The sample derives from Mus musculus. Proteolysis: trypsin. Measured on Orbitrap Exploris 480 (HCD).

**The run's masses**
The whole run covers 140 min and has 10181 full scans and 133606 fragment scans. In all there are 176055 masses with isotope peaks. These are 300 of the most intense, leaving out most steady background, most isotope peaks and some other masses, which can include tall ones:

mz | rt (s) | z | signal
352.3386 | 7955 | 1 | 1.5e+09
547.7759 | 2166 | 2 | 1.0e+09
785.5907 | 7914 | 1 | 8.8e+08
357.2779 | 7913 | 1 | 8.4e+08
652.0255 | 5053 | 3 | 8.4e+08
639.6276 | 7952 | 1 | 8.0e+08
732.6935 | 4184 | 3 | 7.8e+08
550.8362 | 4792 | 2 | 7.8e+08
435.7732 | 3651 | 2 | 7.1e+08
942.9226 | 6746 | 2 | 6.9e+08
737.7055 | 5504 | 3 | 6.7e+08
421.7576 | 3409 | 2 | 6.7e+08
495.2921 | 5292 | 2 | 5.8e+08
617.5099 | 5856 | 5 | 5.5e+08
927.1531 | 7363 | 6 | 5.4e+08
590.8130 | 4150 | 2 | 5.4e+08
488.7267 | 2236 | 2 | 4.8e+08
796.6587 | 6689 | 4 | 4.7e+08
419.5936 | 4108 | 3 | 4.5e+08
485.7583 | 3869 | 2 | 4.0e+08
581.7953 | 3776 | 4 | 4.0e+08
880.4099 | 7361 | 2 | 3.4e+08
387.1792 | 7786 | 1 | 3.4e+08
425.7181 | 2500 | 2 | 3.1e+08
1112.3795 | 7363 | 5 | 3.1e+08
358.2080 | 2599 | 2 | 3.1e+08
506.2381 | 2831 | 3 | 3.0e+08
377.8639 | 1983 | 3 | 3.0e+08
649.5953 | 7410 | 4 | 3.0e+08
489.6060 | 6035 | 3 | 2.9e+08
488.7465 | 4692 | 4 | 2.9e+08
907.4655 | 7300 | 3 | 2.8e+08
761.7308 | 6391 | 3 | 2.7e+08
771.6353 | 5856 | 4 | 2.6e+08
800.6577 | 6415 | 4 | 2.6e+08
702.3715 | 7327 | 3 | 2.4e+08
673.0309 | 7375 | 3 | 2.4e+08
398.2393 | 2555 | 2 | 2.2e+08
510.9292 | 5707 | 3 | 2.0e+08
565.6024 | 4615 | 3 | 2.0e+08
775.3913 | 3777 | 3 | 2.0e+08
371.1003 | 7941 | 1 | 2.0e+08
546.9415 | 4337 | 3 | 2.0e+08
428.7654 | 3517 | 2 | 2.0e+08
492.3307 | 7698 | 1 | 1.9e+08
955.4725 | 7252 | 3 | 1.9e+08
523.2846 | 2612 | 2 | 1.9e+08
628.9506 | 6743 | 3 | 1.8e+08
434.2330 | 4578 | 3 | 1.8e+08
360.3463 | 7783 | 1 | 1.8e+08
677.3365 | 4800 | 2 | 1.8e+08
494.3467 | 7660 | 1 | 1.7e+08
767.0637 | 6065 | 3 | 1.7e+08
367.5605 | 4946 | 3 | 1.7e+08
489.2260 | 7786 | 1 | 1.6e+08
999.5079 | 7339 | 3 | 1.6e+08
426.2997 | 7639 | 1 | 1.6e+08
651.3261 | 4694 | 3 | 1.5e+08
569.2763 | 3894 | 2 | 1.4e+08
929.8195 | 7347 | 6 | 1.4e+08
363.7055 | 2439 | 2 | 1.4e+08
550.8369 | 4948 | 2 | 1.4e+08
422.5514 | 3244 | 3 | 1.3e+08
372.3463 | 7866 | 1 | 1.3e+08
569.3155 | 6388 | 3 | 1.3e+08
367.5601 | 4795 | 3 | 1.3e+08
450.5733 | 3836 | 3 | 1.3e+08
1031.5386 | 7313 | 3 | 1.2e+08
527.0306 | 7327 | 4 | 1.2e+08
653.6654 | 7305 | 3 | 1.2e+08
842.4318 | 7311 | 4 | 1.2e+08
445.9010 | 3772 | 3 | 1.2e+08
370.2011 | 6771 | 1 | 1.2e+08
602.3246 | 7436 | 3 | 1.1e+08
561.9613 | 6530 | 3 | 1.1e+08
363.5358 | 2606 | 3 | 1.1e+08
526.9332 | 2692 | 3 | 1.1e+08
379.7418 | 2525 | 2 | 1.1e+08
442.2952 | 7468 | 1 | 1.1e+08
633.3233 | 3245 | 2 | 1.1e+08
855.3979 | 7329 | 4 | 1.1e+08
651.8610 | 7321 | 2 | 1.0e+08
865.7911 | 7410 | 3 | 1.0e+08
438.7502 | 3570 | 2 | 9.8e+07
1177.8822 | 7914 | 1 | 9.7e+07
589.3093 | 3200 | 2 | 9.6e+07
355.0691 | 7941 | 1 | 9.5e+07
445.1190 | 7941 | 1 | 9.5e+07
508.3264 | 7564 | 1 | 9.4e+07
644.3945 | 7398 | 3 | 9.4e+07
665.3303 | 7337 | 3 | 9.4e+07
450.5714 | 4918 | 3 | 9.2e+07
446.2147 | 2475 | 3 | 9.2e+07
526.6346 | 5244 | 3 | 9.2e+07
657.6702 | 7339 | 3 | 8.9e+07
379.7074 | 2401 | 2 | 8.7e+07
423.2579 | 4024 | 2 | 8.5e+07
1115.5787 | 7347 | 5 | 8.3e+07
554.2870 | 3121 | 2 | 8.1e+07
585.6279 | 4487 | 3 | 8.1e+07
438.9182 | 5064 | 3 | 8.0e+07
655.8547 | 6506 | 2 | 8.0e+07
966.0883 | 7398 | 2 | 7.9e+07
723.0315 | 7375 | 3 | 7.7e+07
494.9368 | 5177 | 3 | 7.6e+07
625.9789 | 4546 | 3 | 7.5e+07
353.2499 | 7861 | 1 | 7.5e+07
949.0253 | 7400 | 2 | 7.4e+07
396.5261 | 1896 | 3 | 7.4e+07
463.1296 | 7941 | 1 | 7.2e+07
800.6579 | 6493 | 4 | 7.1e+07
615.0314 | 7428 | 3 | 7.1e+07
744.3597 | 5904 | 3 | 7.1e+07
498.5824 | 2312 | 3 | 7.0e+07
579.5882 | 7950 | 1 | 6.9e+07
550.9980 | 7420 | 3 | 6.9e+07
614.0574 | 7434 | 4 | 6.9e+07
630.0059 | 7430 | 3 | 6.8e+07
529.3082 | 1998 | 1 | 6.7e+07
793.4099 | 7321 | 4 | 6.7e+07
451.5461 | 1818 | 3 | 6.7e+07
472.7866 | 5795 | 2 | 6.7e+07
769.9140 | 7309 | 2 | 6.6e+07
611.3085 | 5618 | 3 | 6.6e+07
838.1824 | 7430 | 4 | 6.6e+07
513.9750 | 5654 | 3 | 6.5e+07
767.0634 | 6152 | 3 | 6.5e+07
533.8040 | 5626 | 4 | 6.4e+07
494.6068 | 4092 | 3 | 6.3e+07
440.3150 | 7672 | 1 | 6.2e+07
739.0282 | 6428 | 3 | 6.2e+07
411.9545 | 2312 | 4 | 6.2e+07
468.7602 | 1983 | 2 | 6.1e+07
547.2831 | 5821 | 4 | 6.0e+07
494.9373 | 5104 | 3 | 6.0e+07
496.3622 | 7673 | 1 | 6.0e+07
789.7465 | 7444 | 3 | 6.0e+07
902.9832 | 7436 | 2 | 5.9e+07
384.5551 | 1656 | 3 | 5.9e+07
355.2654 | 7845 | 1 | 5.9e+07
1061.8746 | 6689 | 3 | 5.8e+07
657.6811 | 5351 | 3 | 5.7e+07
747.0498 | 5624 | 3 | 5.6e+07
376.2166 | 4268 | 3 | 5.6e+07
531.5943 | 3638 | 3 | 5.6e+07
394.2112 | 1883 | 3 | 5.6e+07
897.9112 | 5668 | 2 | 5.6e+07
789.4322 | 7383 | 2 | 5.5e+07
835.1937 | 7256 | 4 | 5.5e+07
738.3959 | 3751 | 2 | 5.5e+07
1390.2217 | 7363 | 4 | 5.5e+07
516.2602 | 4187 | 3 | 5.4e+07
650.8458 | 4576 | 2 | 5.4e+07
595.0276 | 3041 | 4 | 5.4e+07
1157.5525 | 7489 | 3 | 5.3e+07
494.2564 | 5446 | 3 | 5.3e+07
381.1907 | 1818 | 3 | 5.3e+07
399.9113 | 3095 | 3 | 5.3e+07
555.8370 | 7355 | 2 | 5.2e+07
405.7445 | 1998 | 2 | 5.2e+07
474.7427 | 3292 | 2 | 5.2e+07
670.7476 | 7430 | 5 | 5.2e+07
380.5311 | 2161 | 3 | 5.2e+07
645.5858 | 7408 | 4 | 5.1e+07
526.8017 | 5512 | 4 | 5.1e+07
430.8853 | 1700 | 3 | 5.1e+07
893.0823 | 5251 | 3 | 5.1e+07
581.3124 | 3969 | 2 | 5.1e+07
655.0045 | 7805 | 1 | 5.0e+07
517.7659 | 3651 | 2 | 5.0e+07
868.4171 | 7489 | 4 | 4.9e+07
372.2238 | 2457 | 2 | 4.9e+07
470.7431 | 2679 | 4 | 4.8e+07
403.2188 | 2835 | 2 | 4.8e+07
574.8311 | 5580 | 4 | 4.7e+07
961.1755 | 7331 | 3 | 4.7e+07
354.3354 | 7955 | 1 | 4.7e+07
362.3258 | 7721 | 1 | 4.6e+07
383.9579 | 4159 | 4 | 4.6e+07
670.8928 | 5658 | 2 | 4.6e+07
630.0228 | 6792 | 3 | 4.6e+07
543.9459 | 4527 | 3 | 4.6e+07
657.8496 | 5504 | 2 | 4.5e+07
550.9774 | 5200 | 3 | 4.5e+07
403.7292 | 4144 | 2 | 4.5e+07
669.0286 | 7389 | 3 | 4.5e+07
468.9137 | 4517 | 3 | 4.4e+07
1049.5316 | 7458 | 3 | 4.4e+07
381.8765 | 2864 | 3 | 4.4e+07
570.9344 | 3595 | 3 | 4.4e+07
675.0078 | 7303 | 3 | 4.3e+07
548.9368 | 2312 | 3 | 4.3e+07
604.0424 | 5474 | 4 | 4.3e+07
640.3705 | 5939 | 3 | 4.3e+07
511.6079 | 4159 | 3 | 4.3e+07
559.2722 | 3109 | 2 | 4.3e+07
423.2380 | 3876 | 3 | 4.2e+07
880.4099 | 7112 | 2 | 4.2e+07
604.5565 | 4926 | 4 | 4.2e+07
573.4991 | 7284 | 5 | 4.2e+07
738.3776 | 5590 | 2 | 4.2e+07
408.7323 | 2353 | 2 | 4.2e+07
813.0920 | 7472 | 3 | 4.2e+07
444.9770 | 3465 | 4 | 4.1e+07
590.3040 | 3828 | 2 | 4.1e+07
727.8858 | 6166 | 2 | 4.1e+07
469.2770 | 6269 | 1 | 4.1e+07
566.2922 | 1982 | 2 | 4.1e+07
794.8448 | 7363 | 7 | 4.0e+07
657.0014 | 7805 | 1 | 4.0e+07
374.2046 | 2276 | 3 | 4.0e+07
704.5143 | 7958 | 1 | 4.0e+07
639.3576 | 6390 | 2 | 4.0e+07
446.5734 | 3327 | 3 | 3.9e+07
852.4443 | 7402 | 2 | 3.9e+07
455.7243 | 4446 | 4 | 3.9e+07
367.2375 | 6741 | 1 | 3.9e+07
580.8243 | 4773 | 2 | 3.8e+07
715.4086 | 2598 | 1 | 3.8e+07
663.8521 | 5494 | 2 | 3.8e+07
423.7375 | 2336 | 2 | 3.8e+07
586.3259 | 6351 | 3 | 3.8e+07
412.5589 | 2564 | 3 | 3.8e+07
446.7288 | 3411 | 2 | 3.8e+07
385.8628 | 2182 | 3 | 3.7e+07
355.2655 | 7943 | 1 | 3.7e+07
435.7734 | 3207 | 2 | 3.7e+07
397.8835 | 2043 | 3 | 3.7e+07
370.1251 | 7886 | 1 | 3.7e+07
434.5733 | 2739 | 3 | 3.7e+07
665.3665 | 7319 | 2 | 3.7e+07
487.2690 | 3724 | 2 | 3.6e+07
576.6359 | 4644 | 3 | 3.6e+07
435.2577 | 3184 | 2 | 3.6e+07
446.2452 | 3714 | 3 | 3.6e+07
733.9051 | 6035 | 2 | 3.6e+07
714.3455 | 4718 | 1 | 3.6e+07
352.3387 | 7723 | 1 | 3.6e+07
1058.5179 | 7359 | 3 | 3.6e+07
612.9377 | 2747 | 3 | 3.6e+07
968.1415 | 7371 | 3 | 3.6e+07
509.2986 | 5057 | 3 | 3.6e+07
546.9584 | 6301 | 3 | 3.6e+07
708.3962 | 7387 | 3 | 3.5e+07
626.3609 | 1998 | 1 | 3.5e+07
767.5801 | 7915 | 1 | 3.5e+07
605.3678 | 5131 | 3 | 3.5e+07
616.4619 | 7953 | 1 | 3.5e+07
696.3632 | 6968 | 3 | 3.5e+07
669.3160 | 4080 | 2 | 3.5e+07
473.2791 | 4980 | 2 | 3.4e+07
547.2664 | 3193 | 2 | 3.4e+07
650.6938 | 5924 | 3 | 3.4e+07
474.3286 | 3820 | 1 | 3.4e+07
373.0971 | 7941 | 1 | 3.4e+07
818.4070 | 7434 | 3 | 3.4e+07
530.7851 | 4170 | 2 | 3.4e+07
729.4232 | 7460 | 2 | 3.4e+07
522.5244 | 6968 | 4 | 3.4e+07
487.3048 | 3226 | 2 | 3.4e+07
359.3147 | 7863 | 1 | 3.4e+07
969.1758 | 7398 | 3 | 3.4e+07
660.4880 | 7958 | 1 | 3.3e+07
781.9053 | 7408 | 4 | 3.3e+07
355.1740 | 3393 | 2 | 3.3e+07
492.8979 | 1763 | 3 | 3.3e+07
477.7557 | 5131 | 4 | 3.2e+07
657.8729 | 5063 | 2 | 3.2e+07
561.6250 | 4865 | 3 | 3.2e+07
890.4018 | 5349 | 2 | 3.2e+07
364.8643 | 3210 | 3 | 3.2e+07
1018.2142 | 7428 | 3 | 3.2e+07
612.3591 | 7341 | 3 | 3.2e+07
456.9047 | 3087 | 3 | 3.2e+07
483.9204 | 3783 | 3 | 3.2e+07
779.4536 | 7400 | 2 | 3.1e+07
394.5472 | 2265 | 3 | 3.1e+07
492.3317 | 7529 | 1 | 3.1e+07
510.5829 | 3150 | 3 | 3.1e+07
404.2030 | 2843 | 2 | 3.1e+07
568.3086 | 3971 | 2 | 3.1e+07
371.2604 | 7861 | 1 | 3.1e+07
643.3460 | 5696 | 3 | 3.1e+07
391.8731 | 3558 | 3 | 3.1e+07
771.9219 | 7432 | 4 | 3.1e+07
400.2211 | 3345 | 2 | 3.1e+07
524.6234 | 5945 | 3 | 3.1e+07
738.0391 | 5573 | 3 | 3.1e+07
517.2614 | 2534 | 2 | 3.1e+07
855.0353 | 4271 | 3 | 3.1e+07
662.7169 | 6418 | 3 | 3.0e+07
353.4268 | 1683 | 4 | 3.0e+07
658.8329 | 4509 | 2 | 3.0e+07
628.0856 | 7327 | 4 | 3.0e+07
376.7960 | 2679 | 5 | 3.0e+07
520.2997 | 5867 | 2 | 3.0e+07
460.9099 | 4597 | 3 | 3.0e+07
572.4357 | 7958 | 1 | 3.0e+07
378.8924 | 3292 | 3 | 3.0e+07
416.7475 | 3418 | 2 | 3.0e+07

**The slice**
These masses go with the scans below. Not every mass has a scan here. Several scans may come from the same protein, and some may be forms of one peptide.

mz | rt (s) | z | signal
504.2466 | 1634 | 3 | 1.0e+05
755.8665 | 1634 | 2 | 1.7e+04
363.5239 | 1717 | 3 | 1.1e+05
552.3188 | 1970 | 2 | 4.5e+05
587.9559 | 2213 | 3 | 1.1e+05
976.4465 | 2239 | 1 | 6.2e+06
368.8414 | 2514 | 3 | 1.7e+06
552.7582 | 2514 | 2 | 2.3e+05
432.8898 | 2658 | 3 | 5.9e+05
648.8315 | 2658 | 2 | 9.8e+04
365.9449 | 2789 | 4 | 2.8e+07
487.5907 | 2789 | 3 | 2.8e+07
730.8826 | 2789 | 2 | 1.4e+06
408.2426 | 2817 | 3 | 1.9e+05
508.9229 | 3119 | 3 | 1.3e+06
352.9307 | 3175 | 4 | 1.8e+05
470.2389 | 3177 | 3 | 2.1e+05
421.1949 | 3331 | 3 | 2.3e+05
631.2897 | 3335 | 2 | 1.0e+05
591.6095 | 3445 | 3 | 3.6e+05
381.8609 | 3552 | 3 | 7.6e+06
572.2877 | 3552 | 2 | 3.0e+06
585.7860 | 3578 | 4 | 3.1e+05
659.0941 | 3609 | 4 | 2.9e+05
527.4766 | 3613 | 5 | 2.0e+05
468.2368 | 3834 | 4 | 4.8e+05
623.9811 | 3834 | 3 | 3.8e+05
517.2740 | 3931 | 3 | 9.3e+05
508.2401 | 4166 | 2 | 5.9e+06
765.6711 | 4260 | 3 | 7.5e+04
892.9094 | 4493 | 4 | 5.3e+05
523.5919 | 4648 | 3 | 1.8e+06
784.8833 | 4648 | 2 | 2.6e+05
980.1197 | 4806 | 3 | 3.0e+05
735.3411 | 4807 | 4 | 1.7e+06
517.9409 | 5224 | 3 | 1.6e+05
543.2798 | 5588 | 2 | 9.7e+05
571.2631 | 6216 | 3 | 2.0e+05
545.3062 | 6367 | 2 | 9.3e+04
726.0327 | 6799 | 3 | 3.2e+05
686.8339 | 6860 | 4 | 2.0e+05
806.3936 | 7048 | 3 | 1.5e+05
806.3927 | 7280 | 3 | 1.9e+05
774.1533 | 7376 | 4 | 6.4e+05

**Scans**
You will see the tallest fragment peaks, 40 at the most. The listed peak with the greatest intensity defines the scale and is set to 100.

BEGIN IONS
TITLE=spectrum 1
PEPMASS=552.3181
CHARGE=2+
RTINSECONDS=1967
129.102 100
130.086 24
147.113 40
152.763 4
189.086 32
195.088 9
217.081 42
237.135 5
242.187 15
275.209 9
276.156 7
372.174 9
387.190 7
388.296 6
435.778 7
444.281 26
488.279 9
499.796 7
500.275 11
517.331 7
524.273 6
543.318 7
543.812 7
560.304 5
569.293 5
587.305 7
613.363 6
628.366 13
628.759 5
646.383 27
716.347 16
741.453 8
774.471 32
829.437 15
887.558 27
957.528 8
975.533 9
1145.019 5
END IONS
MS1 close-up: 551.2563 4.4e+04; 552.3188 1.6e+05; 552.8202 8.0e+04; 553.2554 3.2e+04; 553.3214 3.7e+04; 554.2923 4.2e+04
Fragment annotation: 129.10 [y1-H2O+], 130.09 [y1-NH3+], 147.11 [y1+], 189.09 [a2+], 217.08 [b2+], 242.19 [int KL], 276.16 [y2+], 444.28 [y7++], 517.33 [y4+], 543.32 [p-H2O++], 543.81 [p-NH3++], 569.29 [b5-H2O+], 587.31 [b5+], 774.47 [y6+], 887.56 [y7+], 957.53 [b8+]
Call: DTIEKLKEK
Est. probability: 80%
Alternative assignments: DTIKELKEK 20%
Protein: Ras-related C3 botulinum toxin substrate 1 (Rac1, P63001) (or a close relative), if the peptide is right

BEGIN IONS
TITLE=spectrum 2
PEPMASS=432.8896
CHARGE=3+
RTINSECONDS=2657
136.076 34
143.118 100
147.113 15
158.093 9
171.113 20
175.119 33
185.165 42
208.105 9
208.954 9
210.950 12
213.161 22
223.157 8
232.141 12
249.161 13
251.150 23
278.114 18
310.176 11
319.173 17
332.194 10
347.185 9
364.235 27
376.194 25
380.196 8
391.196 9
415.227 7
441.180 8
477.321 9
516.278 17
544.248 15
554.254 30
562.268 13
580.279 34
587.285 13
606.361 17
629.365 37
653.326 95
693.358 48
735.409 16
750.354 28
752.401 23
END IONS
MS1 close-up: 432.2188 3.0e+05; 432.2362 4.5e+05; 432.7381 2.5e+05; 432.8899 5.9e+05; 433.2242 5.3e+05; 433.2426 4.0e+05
Fragment annotation: 158.09 [y1-NH3+], 175.12 [y1+], 208.11 [y5-H2O++], 232.14 [y2+], 319.17 [y3+], 364.24 [b3+], 376.19 [y4+], 380.20 [int HLE], 477.32 [b4+], 544.25 [y6-H2O+], 562.27 [y6+], 606.36 [b5+], 735.41 [b6+]
Call: IIHLEEEGGSGR
Est. probability: 99%
Protein: Diacylglycerol lipase-beta (Daglb, Q91WC9)

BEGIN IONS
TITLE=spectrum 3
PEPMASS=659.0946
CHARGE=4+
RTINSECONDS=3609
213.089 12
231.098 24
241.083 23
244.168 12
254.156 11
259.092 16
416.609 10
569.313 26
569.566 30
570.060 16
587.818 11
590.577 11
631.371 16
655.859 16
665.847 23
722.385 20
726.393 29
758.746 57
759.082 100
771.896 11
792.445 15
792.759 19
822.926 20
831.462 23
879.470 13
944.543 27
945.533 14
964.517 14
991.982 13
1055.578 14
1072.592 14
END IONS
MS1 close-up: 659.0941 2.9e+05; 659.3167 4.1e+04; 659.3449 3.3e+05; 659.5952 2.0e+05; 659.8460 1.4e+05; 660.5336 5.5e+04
Fragment annotation: 231.10 [a2+], 241.08 [b2-H2O+], 259.09 [b2+], 569.31 [y20++++], 569.57 [y20++++ isotope], 631.37 [y5+], 655.86 [y11++], 726.39 [y19+++], 758.75 [y20+++], 759.08 [y20+++ isotope], 831.46 [y7+], 944.54 [y8+], 1055.58 [y9-NH3+], 1072.59 [y9+]
Call: EETPGQRPVVTETHQLAELNEKK
Est. probability: 90%
Protein: Serine/arginine repetitive matrix protein 2 (Srrm2, Q8BTI8)

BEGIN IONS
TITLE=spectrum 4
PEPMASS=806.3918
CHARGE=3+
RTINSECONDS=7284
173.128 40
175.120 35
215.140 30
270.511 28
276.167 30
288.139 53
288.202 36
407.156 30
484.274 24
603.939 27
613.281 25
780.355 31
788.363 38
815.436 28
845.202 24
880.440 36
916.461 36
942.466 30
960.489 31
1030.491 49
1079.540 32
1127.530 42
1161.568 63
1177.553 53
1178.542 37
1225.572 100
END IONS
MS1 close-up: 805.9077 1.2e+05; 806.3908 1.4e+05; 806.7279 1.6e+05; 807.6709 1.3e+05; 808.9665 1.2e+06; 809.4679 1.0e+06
Fragment annotation: 175.12 [y1+], 288.20 [y2+], 780.36 [y6+], 1030.49 [b9+], 1127.53 [y9+], 1177.55 [b10+]
Call: VSIRDDQTDFIFTVTM[Oxidation]EDLR
Est. probability: 90%
Protein: CMRF35-like molecule 3 (Cd300ld3, Q6SJQ5)

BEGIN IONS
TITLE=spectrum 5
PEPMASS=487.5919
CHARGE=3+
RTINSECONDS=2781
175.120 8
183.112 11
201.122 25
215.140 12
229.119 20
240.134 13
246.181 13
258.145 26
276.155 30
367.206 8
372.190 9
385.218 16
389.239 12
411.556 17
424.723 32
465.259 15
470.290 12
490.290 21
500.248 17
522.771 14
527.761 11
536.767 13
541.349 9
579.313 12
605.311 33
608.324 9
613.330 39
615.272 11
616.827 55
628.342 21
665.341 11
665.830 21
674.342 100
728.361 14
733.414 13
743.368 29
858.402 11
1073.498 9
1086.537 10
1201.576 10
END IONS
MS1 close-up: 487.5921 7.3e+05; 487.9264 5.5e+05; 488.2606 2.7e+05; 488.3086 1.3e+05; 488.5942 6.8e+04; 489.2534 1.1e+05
Fragment annotation: 201.12 [a2+], 215.14 [int TI], 229.12 [b2+], 258.15 [y2-H2O+], 276.16 [y2+], 367.21 [y6++], 385.22 [int DLR], 389.24 [y3+], 411.56 [y10+++], 424.72 [y7++], 490.29 [y4+], 500.25 [int DLRD], 527.76 [b9-H2O++], 536.77 [b9++], 605.31 [y5+], 608.32 [y10-NH3++], 613.33 [b5+], 616.83 [y10++], 665.34 [y11-H2O++], 665.83 [y11-NH3++], 674.34 [y11++], 728.36 [b6+], 733.41 [y6+]
Call: LDLRDDKDTIEK
Est. probability: 99%
Protein: Ras-related C3 botulinum toxin substrate 1 (Rac1, P63001) (or a close relative)

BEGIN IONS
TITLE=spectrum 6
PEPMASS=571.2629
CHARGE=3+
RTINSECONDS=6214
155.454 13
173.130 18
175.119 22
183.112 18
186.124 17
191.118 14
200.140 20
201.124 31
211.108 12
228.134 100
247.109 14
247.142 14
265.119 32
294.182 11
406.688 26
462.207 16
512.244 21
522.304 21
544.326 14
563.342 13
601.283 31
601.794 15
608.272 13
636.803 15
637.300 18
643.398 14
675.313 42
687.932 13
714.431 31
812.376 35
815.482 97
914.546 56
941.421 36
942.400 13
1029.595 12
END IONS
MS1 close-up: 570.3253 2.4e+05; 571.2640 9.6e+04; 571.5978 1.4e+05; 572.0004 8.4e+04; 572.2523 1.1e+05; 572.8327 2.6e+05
Fragment annotation: 175.12 [y1+], 265.12 [a2+], 406.69 [y6++], 462.21 [y7-H2O++], 512.24 [y4+], 601.28 [y9++], 636.80 [y10++], 637.30 [y10++ isotope], 675.31 [y5+], 812.38 [y6+], 941.42 [y7+]
Call: EYFAFIEHYYSSR
Est. probability: 99%
Protein: TBC1 domain family member 22A (Tbc1d22a, Q8R5A6)

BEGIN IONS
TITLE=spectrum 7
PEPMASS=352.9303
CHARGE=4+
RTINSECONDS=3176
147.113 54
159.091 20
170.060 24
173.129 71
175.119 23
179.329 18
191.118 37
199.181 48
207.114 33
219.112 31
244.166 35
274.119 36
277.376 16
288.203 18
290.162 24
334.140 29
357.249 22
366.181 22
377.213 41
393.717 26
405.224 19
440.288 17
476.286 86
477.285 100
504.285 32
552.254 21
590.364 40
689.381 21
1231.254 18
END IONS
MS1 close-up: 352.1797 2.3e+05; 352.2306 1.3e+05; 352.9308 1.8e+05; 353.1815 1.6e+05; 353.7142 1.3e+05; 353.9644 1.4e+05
Fragment annotation: 147.11 [y1+], 191.12 [a2+], 219.11 [b2+], 334.14 [int FAD], 366.18 [b3+], 393.72 [y6++], 552.25 [b5+], 689.38 [y5+]
Call: FAFADAPNHYKK
Est. probability: 99%
Protein: TBC1 domain family member 22A (Tbc1d22a, Q8R5A6)

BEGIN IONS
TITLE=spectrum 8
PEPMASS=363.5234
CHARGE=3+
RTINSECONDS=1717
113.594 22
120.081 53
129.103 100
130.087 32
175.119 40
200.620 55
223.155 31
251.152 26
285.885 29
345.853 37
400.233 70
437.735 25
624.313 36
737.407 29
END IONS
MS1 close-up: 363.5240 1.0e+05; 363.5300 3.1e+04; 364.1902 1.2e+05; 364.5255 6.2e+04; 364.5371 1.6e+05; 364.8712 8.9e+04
Fragment annotation: 175.12 [y1+], 200.62 [y3++], 223.16 [int HL-CO], 251.15 [int HL], 400.23 [y3+], 437.74 [y7++], 624.31 [y5+], 737.41 [y6+]
Call: [Acetyl]-ATHLSHPQR
Est. probability: 98%
Protein: Protein unc-13 homolog D (Unc13d, B2RUP2)

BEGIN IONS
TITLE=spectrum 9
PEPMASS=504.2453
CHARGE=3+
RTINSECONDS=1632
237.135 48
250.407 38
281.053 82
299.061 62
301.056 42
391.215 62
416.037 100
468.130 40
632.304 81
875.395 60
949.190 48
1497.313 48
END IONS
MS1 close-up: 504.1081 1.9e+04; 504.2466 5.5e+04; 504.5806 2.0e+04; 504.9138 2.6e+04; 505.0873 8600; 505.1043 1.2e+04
Fragment annotation: 237.14 [b2+], 391.22 [b4-H2O+], 632.30 [y5+], 875.40 [y7+]
Call: HVATVQNEEEAQR
Est. probability: 90%
Protein: Uncharacterized protein C1orf21 homolog (Q8K207)

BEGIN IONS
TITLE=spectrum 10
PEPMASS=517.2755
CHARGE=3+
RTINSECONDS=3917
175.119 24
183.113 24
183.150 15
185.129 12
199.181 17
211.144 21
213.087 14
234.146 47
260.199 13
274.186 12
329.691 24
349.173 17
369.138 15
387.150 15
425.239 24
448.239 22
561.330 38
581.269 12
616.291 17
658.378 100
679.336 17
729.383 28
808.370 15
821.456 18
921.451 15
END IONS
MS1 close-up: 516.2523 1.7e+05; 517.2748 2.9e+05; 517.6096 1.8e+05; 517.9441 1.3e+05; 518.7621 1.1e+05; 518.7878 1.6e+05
Fragment annotation: 183.15 [int PL-CO], 211.14 [int PL], 213.09 [int PD], 234.15 [y2+], 329.69 [y6++], 349.17 [y3+], 387.15 [int PDSS], 425.24 [int PLVD], 448.24 [y4+], 561.33 [y5+], 616.29 [b6+], 658.38 [y6+], 729.38 [b7+], 821.46 [y7+]
Call: TKPDSSIYPLVDSK
Est. probability: 99%
Protein: Serine/arginine repetitive matrix protein 2 (Srrm2, Q8BTI8)

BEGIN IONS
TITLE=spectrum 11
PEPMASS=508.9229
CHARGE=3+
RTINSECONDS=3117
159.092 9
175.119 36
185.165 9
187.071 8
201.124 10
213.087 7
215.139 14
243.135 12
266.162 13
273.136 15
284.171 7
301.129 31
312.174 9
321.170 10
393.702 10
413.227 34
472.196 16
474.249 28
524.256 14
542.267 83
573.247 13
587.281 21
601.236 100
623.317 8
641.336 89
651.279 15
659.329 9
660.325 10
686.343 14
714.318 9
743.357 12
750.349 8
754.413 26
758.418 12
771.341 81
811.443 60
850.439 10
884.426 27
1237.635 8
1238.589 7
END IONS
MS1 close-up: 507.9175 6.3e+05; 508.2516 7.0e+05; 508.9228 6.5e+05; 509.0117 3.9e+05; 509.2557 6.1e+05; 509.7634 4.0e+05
Fragment annotation: 175.12 [y1+], 187.07 [int GE], 215.14 [int EI-CO], 243.14 [int EI], 273.14 [a2+], 301.13 [b2+], 312.17 [y2+], 321.17 [y5++], 413.23 [y3+], 472.20 [b5+], 524.26 [y4-H2O+], 542.27 [y4+], 601.24 [b6+], 623.32 [y5-H2O+], 641.34 [y5+], 714.32 [b7+], 754.41 [y6+], 771.34 [b8+], 811.44 [y7+], 884.43 [b9+]
Call: HYGGGEIGLVETHR
Est. probability: 99%
Protein: CMRF35-like molecule 3 (Cd300ld3, Q6SJQ5)

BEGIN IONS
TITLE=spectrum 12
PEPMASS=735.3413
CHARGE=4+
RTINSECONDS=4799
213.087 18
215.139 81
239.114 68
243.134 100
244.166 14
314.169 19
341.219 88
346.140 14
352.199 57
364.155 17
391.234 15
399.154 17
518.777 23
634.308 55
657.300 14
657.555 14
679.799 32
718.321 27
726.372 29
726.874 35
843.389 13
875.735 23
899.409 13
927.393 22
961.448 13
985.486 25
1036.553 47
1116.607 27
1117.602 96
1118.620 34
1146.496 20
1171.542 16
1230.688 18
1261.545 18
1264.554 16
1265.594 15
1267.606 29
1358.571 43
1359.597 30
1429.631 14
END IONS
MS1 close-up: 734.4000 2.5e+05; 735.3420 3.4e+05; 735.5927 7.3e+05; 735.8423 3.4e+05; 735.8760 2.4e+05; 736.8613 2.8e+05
Fragment annotation: 215.14 [a2+], 243.13 [b2+], 244.17 [y2+], 314.17 [b3+], 341.22 [y3+], 399.15 [int PDAD], 634.31 [y11++], 718.32 [int PRSDFD], 843.39 [y22+++], 875.74 [y23+++], 899.41 [y24+++], 985.49 [y8+], 1171.54 [y20++], 1267.61 [y11+]
Call: LEAPDADELPRSDFDPGQDTYQHPPK
Est. probability: 90%
Protein: Aconitate hydratase, mitochondrial (Aco2, Q99KI0)

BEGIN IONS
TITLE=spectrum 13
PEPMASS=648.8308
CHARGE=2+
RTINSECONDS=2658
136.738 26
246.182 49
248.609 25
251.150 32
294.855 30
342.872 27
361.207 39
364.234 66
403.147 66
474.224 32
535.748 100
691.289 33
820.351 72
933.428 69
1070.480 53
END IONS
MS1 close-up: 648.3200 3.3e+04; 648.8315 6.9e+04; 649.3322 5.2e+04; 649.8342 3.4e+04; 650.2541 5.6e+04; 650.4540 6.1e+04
Fragment annotation: 251.15 [int IH], 364.23 [b3+], 535.75 [y10++], 691.29 [y7+], 820.35 [y8+], 933.43 [y9+], 1070.48 [y10+]
Call: IIHLEEEGGSGR
Est. probability: 90%
Protein: Diacylglycerol lipase-beta (Daglb, Q91WC9)

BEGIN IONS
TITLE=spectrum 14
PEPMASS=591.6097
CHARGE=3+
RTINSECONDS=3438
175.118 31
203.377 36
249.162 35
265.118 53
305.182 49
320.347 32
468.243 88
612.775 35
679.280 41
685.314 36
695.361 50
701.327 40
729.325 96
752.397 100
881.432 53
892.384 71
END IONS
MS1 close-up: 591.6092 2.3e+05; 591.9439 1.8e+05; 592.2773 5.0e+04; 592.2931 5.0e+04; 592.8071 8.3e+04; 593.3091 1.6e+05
Fragment annotation: 249.16 [a2+], 305.18 [y3+], 468.24 [y4+], 695.36 [y6+], 701.33 [a6+], 729.33 [b6+], 752.40 [y7+], 881.43 [y8+], 892.38 [b7+]
Call: YLEHGEYEGNLYGTK
Est. probability: 90%
Protein: Protein PALS2 (Pals2, Q9JLB0)

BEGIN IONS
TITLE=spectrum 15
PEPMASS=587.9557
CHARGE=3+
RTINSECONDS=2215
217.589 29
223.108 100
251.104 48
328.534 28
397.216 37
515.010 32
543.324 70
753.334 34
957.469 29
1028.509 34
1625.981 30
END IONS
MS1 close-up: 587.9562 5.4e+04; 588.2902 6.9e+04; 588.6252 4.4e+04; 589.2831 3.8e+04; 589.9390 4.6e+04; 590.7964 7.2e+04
Fragment annotation: 223.11 [a2+], 251.10 [b2+], 397.22 [int PGNK], 543.32 [y5+], 957.47 [y11+], 1028.51 [y12+]
Call: SYLGGGAGAAGGGGADPGNKK
Est. probability: 60%
Protein: Transcriptional repressor protein YY1 (Yy1, Q00899), if the peptide is right

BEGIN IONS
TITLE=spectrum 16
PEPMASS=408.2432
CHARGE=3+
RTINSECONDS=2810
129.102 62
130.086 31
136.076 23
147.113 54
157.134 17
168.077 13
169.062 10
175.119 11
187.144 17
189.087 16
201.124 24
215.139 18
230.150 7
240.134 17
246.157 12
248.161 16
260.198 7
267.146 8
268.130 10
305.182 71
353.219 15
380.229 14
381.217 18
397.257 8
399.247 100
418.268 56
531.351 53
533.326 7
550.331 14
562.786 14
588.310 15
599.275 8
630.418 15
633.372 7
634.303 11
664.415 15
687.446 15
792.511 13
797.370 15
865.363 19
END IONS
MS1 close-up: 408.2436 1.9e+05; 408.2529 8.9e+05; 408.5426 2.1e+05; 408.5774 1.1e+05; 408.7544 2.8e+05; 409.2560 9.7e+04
Fragment annotation: 129.10 [y1-H2O+], 130.09 [y1-NH3+], 147.11 [y1+], 189.09 [a2+], 260.20 [y2+], 380.23 [y3-NH3+], 397.26 [y3+], 664.42 [y6+], 792.51 [y7+]
Call: SETIKGPLHIK
Est. probability: 90%
Protein: Iron-sulfur cluster assembly factor IBA57, mitochondrial (Iba57, Q8CAK1)
Likely also present: QGVLLGTK/2 at m/z 408.25, with 248.16 [y2+], 305.18 [y3+], 418.27 [y4+], 531.35 [y5+], 630.42 [y6+], 687.45 [y7+]

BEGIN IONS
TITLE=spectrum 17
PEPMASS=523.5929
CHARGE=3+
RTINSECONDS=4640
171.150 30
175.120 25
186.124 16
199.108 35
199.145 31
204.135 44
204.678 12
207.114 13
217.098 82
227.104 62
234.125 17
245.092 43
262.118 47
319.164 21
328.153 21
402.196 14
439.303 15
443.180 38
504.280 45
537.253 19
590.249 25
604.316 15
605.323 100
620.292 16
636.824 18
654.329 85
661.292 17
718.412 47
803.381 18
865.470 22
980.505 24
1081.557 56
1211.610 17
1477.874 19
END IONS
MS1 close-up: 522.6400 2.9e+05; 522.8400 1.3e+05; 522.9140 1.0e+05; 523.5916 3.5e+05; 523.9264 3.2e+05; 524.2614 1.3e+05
Fragment annotation: 186.12 [y2-H2O+], 199.11 [int PE-CO], 204.14 [y2+], 227.10 [int PE], 234.13 [a2+], 245.09 [b2-NH3+], 262.12 [b2+], 319.16 [y3+], 328.15 [int PET], 443.18 [int PETD], 504.28 [y5+], 590.25 [int PETDF], 605.32 [y6+], 654.33 [y12++], 718.41 [y7+], 865.47 [y8+], 980.51 [y9+], 1081.56 [y10+]
Call: FNPETDFLTGKDGK
Est. probability: 99%
Protein: Aconitate hydratase, mitochondrial (Aco2, Q99KI0)

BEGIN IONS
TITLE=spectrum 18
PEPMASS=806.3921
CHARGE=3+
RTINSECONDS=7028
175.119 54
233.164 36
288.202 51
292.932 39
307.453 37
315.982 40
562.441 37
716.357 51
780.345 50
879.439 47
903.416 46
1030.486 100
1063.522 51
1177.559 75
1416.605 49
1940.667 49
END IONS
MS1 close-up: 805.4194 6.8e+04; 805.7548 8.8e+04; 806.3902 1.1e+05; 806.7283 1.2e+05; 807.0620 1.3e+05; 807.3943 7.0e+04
Same precursor as scan 4, but 4 min earlier. The peaks in common include scan 4's b9+, b10+, y1+, y2+ and y6+.
Fragment annotation: 175.12 [y1+], 288.20 [y2+], 716.36 [y6-CH4SO+], 780.35 [y6+], 879.44 [y7+], 1030.49 [b9+], 1177.56 [b10+]
Call: VSIRDDQTDFIFTVTM[Oxidation]EDLR
Est. probability: 90%
Protein: CMRF35-like molecule 3 (Cd300ld3, Q6SJQ5)

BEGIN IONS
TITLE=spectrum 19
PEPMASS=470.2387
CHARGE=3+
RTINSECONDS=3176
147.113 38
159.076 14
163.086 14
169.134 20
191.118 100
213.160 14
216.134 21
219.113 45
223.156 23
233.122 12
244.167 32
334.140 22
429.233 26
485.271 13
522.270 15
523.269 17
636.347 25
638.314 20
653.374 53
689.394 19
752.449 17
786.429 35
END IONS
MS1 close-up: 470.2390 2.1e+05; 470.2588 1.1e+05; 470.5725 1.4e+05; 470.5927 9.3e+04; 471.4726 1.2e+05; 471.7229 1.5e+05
Fragment annotation: 147.11 [y1+], 191.12 [a2+], 219.11 [b2+], 334.14 [int FAD], 429.23 [y7++], 522.27 [y9++], 786.43 [y6+]
Call: FAFADAPNHYKK
Est. probability: 90%
Protein: TBC1 domain family member 22A (Tbc1d22a, Q8R5A6)

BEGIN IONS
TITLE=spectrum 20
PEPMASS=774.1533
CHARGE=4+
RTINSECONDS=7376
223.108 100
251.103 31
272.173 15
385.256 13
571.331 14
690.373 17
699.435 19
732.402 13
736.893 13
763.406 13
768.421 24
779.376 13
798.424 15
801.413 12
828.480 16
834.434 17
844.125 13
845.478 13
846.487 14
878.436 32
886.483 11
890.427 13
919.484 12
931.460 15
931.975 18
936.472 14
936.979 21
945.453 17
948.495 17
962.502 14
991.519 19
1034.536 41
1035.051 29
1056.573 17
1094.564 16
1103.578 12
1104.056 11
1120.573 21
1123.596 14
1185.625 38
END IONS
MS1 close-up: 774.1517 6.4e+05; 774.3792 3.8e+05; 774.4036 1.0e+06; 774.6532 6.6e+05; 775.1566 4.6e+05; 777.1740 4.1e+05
Fragment annotation: 223.11 [a2+], 251.10 [b2+], 272.17 [y2+], 385.26 [y3+], 571.33 [y4+], 699.44 [y5+], 828.48 [y6+], 844.13 [y22+++], 919.48 [y24+++], 936.47 [y16++], 936.98 [y16++ isotope], 948.50 [y25+++], 1034.54 [y18++], 1056.57 [y8+], 1094.56 [y19-NH3++], 1123.60 [b10+], 1185.63 [y9+]
Call: SYSPELIVHPVLDSSNAVEEVEKWLPR
Est. probability: 99%
Protein: ATP-dependent (S)-NAD(P)H-hydrate dehydratase (Naxd, Q9CZ42)

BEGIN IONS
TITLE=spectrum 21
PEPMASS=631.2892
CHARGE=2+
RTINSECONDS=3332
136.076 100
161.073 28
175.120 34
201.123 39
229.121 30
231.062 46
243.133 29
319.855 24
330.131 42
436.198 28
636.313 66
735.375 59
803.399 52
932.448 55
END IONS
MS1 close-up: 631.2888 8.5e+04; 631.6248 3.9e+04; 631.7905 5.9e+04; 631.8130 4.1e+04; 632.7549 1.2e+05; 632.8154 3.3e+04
Fragment annotation: 231.06 [b2+], 330.13 [b3+], 803.40 [y7+], 932.45 [y8+]
Call: DDVELSDFHGK
Est. probability: 90%
Protein: Pyruvate dehydrogenase phosphatase regulatory subunit, mitochondrial (Pdpr, Q7TSQ8)

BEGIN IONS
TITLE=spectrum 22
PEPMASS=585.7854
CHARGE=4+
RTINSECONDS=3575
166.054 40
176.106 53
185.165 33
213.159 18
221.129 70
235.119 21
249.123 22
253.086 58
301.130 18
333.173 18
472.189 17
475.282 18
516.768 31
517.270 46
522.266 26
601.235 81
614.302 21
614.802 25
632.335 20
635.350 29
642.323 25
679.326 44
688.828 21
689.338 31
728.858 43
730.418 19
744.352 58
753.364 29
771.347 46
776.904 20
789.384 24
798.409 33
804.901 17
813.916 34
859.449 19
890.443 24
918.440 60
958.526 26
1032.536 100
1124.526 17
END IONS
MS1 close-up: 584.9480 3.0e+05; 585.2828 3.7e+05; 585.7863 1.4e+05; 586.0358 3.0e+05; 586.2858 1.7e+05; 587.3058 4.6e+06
Relative to scan 11, the neutral mass is about 815.37 Da heavier. Shared peaks include scan 11's b2+, b5+, b6+ and b8+. Moved by the same mass, divided by the ion's charge: that scan's y5++ to 728.86 (y13++ here).
Fragment annotation: 301.13 [b2+], 333.17 [y3+], 472.19 [b5+], 601.24 [b6+], 614.80 [y11++], 632.34 [y6+], 679.33 [y12++], 728.86 [y13++], 771.35 [b8+], 804.90 [y15-H2O++], 813.92 [y15++]
Call: HYGGGEIGLVETHRSDALDGEK
Est. probability: 90%
Protein: CMRF35-like molecule 3 (Cd300ld3, Q6SJQ5)

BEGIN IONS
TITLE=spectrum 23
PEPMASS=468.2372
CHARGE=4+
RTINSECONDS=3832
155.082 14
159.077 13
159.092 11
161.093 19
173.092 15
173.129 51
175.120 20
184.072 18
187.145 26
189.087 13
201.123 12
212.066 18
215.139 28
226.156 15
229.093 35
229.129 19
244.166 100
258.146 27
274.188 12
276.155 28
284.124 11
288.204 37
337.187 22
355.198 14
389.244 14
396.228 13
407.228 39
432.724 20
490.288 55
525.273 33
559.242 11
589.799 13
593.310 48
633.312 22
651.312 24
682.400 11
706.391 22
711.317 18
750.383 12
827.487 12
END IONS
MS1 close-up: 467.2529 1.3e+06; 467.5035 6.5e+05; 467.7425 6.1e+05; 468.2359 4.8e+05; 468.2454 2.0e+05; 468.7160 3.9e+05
Fragment annotation: 155.08 [b2-H2O+], 159.09 [imm(W)], 173.09 [b2+], 175.12 [y1+], 274.19 [y2+], 284.12 [b3-H2O+], 525.27 [y9-H2O++], 651.31 [y11++]
Call: ATEPGLFSVWAHNGEVR
Est. probability: 90%
Protein: Protocadherin beta-18 (Pcdhb18, Q91Y02) (or a close relative)

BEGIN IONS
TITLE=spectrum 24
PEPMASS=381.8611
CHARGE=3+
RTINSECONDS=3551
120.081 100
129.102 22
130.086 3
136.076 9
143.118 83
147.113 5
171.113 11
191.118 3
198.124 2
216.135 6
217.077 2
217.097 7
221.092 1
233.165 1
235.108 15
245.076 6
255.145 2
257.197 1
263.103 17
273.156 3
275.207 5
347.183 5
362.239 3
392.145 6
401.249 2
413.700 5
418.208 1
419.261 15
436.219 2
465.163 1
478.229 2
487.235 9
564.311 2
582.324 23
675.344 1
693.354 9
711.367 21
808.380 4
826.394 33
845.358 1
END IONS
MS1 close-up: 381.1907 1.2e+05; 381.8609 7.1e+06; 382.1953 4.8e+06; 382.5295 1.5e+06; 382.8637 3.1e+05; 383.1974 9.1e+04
Fragment annotation: 120.08 [imm(F)], 129.10 [y1-H2O+], 130.09 [y1-NH3+], 136.08 [imm(Y)], 143.12 [a2+], 147.11 [y1+], 171.11 [b2+], 198.12 [int SK-H2O], 216.14 [int SK], 221.09 [int YG], 235.11 [int FD-CO], 245.08 [int DE], 255.15 [int GSK-H2O], 257.20 [y2-H2O+], 263.10 [int FD], 273.16 [int GSK], 275.21 [y2+], 347.18 [y6-H2O++], 362.24 [y3+], 392.15 [int FDE], 401.25 [y4-H2O+], 413.70 [y7++], 419.26 [y4+], 436.22 [int YGSK], 465.16 [int DEYG], 478.23 [y8-H2O++], 487.24 [y8++], 564.31 [y5-H2O+], 582.32 [y5+], 693.35 [y6-H2O+], 711.37 [y6+], 808.38 [y7-H2O+], 826.39 [y7+]
Call: GLFDEYGSKK
Est. probability: 99%
Protein: Endoplasmin (Hsp90b1, P08113)

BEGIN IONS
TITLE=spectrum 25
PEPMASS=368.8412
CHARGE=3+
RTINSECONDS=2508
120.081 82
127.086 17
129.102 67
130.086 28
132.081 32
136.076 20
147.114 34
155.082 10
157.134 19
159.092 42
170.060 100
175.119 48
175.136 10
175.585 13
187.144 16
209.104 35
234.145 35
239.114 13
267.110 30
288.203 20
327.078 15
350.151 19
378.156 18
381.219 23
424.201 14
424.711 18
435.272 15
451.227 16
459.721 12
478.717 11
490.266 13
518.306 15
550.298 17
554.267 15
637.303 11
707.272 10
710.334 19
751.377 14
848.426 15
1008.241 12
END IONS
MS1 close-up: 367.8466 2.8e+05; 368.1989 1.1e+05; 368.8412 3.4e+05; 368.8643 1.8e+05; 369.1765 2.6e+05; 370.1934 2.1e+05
Fragment annotation: 120.08 [imm(F)], 129.10 [y1-H2O+], 130.09 [y1-NH3+], 147.11 [y1+], 159.09 [imm(W)], 234.15 [y2+], 381.22 [y3+], 424.20 [y7++], 459.72 [y8++], 710.33 [y6+]
Call: WAHEAEFSK
Est. probability: 99%
Protein: Diacylglycerol lipase-beta (Daglb, Q91WC9)

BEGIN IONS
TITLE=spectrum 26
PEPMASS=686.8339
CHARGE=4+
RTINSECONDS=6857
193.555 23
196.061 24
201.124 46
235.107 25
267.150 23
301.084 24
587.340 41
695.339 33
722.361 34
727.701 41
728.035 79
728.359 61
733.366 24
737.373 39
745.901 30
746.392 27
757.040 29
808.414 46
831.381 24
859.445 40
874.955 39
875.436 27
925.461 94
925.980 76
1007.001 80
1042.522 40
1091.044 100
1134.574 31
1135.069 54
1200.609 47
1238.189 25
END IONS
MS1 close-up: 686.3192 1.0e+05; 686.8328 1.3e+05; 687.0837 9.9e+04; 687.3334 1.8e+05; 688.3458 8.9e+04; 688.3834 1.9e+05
Fragment annotation: 201.12 [b2+], 235.11 [int AY], 695.34 [y17+++], 727.70 [y18+++], 728.04 [y18+++ isotope], 745.90 [y12++], 874.96 [y14++], 925.46 [y15++], 1007.00 [y16++], 1042.52 [y17++], 1091.04 [y18++], 1134.57 [y19++], 1135.07 [y19++ isotope]
Call: TVEM[Oxidation]SPAYTEEELKRFEEELAAR
Est. probability: 90%
Protein: Nucleobindin-1 (Nucb1, Q02819)

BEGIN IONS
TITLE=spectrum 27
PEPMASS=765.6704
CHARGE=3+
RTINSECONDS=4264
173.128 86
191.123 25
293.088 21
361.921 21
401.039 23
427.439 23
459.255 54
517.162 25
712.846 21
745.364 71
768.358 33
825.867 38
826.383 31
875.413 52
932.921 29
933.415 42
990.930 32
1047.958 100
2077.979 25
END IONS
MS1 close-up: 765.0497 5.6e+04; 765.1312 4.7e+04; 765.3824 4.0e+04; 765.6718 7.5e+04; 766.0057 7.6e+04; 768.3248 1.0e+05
Fragment annotation: 173.13 [a2+], 768.36 [y13++], 825.87 [y14++], 875.41 [y15++], 932.92 [y16++], 933.42 [y16++ isotope], 1047.96 [y18++]
Call: SIDDDVDENEEDAYRSPLGR
Est. probability: 90%
Protein: Sorting nexin-29 (Snx29, Q9D3S3)

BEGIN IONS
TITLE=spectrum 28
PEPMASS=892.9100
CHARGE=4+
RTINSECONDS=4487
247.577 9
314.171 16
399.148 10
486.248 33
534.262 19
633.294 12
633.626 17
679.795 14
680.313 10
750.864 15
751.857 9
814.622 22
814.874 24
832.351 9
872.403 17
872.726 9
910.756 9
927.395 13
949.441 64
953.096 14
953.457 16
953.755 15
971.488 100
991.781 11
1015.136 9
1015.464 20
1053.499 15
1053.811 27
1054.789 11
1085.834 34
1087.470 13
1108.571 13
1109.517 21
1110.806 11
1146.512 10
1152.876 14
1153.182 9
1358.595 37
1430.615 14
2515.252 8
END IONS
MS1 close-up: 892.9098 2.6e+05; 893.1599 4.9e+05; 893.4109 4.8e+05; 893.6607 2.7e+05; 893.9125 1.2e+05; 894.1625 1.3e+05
Against scan 12, the neutral mass is about 630.27 Da heavier. The peaks in common include scan 12's b3+. Moved by the same mass, divided by the ion's charge: that scan's y3+ to 971.49 (y9+ here), y11++ to 949.44 (y17++ here), y23+++ to 1085.83 (y29+++ here), y24+++ to 1109.52 (y30+++ here).
Fragment annotation: 314.17 [b3+], 399.15 [int PDAD], 486.25 [y9++], 534.26 [y5+], 633.29 [y17+++], 633.63 [y17+++ isotope], 750.86 [y13++], 814.62 [y29++++], 814.87 [y29++++ isotope], 872.40 [y15++], 949.44 [y17++], 953.10 [y25+++], 971.49 [y9+], 1015.14 [y27+++], 1015.46 [y27+++ isotope], 1085.83 [y29+++], 1109.52 [y30+++]
Call: LEAPDADELPRSDFDPGQDTYQHPPKDSSGQR
Est. probability: 90%
Protein: Aconitate hydratase, mitochondrial (Aco2, Q99KI0)

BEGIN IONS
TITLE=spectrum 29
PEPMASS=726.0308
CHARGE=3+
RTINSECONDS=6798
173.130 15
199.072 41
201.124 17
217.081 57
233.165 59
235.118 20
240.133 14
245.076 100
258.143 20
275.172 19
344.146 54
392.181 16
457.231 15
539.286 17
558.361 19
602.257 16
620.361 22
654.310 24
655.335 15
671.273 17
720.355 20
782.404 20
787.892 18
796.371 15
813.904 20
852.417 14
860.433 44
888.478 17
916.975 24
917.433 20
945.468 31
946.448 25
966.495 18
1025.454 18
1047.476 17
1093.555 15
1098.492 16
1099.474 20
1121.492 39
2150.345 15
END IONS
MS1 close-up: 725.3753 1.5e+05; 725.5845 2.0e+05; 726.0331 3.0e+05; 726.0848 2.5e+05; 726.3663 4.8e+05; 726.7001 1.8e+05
Fragment annotation: 217.08 [a2+], 245.08 [b2+], 258.14 [y2-NH3+], 275.17 [y2+], 344.15 [b3+], 457.23 [b4+], 539.29 [y4+], 654.31 [y5+], 720.36 [p-NH3+++], 782.40 [y6+], 860.43 [y13++], 916.98 [y14++], 945.47 [y7+]
Call: DEVIKELQEFYKDTYQK
Est. probability: 99%
Protein: CD9 antigen (Cd9, P40240)

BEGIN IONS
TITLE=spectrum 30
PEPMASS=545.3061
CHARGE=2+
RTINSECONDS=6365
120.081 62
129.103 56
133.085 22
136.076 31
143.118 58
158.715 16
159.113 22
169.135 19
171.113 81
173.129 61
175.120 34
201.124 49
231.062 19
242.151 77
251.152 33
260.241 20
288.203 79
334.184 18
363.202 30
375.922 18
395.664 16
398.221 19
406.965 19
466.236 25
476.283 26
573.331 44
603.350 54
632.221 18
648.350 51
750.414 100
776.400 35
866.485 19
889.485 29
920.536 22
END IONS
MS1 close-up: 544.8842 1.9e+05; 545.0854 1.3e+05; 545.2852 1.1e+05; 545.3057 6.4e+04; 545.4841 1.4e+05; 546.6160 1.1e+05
Fragment annotation: 173.13 [a2+], 175.12 [y1+], 201.12 [b2+], 363.20 [y3+], 648.35 [y5+], 776.40 [y6+], 889.49 [y7+]
Call: SLLQWVTSR
Est. probability: 85%
Protein: Protein farnesyltransferase subunit beta (Fntb, Q8K2I1)

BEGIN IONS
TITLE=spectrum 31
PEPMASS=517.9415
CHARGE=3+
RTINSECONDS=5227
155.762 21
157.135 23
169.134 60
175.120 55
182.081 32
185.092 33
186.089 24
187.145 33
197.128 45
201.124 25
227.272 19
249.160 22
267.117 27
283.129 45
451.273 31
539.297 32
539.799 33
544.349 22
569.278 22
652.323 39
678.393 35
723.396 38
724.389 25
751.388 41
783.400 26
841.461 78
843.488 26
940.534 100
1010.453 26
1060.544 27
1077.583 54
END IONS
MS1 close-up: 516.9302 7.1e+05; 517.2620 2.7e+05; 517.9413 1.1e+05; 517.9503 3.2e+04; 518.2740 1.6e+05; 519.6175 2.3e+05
Fragment annotation: 175.12 [y1+], 451.27 [y3+], 539.30 [y8++], 539.80 [y8++ isotope], 678.39 [y5+], 841.46 [y6+], 940.53 [y7+], 1060.54 [y8-NH3+], 1077.58 [y8+]
Call: AANAFHVYQVYIR
Est. probability: 99%
Protein: Sorting nexin-29 (Snx29, Q9D3S3)

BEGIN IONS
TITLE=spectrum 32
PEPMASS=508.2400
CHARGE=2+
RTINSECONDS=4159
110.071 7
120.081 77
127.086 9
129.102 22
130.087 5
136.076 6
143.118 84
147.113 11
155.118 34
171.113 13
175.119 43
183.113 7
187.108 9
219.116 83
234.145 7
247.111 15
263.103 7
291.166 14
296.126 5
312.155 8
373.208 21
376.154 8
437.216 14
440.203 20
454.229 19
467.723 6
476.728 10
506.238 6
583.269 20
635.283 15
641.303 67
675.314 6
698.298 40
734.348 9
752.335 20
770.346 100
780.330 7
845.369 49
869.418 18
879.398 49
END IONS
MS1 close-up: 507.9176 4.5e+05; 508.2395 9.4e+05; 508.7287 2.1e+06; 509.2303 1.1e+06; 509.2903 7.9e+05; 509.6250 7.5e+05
Against scan 24, the neutral mass is about 128.10 Da lighter. Shared peaks include that scan's b2+ and y1+. Moved by the same mass: scan 24's y3+ to 234.15 (y2+ here), y4+ to 291.17 (y3+ here), y5+ to 454.23 (y4+ here), y6+ to 583.27 (y5+ here), y7+ to 698.30 (y6+ here).
Fragment annotation: 120.08 [imm(F)], 129.10 [y1-H2O+], 130.09 [y1-NH3+], 136.08 [imm(Y)], 143.12 [a2+], 147.11 [y1+], 171.11 [b2+], 234.15 [y2+], 291.17 [y3+], 454.23 [y4+], 583.27 [y5+], 698.30 [y6+], 845.37 [y7+]
Call: GLFDEYGSK
Est. probability: 99%
Protein: Endoplasmin (Hsp90b1, P08113)
Likely also present: M[Oxidation]VEGFFDR/2 at m/z 508.73, with 175.12 [y1+], 247.11 [b2+], 376.15 [b3+], 437.22 [y3+], 641.30 [y5+], 770.35 [y6+], 869.42 [y7+]

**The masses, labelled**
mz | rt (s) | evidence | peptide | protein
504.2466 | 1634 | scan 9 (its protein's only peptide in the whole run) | HVATVQNEEEAQR | Uncharacterized protein C1orf21 homolog (Q8K207) (rests on one peptide)
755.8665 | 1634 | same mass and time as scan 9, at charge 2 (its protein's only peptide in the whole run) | HVATVQNEEEAQR | Uncharacterized protein C1orf21 homolog (Q8K207) (rests on one peptide)
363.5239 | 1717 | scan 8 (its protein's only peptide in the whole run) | [Acetyl]-ATHLSHPQR | Unc13d (rests on one peptide)
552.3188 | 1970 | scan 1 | DTIEKLKEK (uncertain) | Rac1 (or a close relative), if the peptide is right
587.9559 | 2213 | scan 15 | SYLGGGAGAAGGGGADPGNKK (uncertain) | Yy1, if the peptide is right
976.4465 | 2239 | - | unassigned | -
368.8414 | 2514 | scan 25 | WAHEAEFSK | Daglb
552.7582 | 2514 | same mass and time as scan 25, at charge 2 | WAHEAEFSK | Daglb
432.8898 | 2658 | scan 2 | IIHLEEEGGSGR | Daglb
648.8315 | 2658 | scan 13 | IIHLEEEGGSGR | Daglb
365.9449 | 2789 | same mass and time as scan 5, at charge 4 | LDLRDDKDTIEK | Rac1 (or a close relative)
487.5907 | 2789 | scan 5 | LDLRDDKDTIEK | Rac1 (or a close relative)
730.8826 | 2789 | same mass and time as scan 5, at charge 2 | LDLRDDKDTIEK | Rac1 (or a close relative)
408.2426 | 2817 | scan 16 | SETIKGPLHIK | Iba57
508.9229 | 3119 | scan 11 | HYGGGEIGLVETHR | Cd300ld3
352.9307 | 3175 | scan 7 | FAFADAPNHYKK | Tbc1d22a
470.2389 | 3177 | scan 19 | FAFADAPNHYKK | Tbc1d22a
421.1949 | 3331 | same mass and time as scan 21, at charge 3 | DDVELSDFHGK | Pdpr
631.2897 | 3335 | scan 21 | DDVELSDFHGK | Pdpr
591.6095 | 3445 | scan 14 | YLEHGEYEGNLYGTK | Pals2
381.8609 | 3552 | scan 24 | GLFDEYGSKK | Hsp90b1
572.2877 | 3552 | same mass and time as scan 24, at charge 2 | GLFDEYGSKK | Hsp90b1
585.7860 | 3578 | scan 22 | HYGGGEIGLVETHRSDALDGEK | Cd300ld3
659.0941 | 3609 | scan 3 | EETPGQRPVVTETHQLAELNEKK | Srrm2
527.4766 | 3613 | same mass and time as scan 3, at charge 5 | EETPGQRPVVTETHQLAELNEKK | Srrm2
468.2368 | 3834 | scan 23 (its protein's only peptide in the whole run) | ATEPGLFSVWAHNGEVR | Pcdhb18 (or a close relative) (rests on one peptide)
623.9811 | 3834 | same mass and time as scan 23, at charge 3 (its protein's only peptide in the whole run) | ATEPGLFSVWAHNGEVR | Pcdhb18 (or a close relative) (rests on one peptide)
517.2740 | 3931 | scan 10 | TKPDSSIYPLVDSK | Srrm2
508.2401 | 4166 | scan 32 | GLFDEYGSK | Hsp90b1
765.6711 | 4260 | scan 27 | SIDDDVDENEEDAYRSPLGR | Snx29
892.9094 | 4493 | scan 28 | LEAPDADELPRSDFDPGQDTYQHPPKDSSGQR | Aco2
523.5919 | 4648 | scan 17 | FNPETDFLTGKDGK | Aco2
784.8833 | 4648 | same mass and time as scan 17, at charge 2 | FNPETDFLTGKDGK | Aco2
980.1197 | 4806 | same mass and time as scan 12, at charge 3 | LEAPDADELPRSDFDPGQDTYQHPPK | Aco2
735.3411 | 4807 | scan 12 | LEAPDADELPRSDFDPGQDTYQHPPK | Aco2
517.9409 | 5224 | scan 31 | AANAFHVYQVYIR | Snx29
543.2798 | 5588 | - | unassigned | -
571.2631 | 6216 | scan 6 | EYFAFIEHYYSSR | Tbc1d22a
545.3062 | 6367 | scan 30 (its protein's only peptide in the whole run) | SLLQWVTSR | Fntb (rests on one peptide)
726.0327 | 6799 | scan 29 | DEVIKELQEFYKDTYQK | Cd9
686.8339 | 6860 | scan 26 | TVEM[Oxidation]SPAYTEEELKRFEEELAAR | Nucb1
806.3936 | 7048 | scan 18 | VSIRDDQTDFIFTVTM[Oxidation]EDLR | Cd300ld3
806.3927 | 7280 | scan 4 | VSIRDDQTDFIFTVTM[Oxidation]EDLR | Cd300ld3
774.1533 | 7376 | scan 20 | SYSPELIVHPVLDSSNAVEEVEKWLPR | Naxd

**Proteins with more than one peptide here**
- Scans 2, 13 and 25: 2 peptides of Diacylglycerol lipase-beta (Daglb, Q91WC9). These scans cover residues 595-606 and 619-627 of its 669 residues.
- Scans 3 and 10: 2 peptides of Serine/arginine repetitive matrix protein 2 (Srrm2, Q8BTI8). These scans cover residues 109-131 and 1103-1116 of its 2703 residues.
- Scans 4, 11, 18 and 22: 3 peptides of CMRF35-like molecule 3 (Cd300ld3, Q6SJQ5). These scans cover residues 80-99 and 217-238 of its 245 residues.
- Scans 6, 7 and 19: 2 peptides of TBC1 domain family member 22A (Tbc1d22a, Q8R5A6). These scans cover residues 255-267 and 505-516 of its 516 residues.
- Scans 12, 17 and 28: 3 peptides of Aconitate hydratase, mitochondrial (Aco2, Q99KI0). These scans cover residues 507-520 and 524-555 of its 780 residues.
- Scans 24 and 32: 2 peptides of Endoplasmin (Hsp90b1, P08113). These scans cover residues 396-405 of its 802 residues.
- Scans 27 and 31: 2 peptides of Sorting nexin-29 (Snx29, Q9D3S3). These scans cover residues 344-363 and 674-686 of its 818 residues.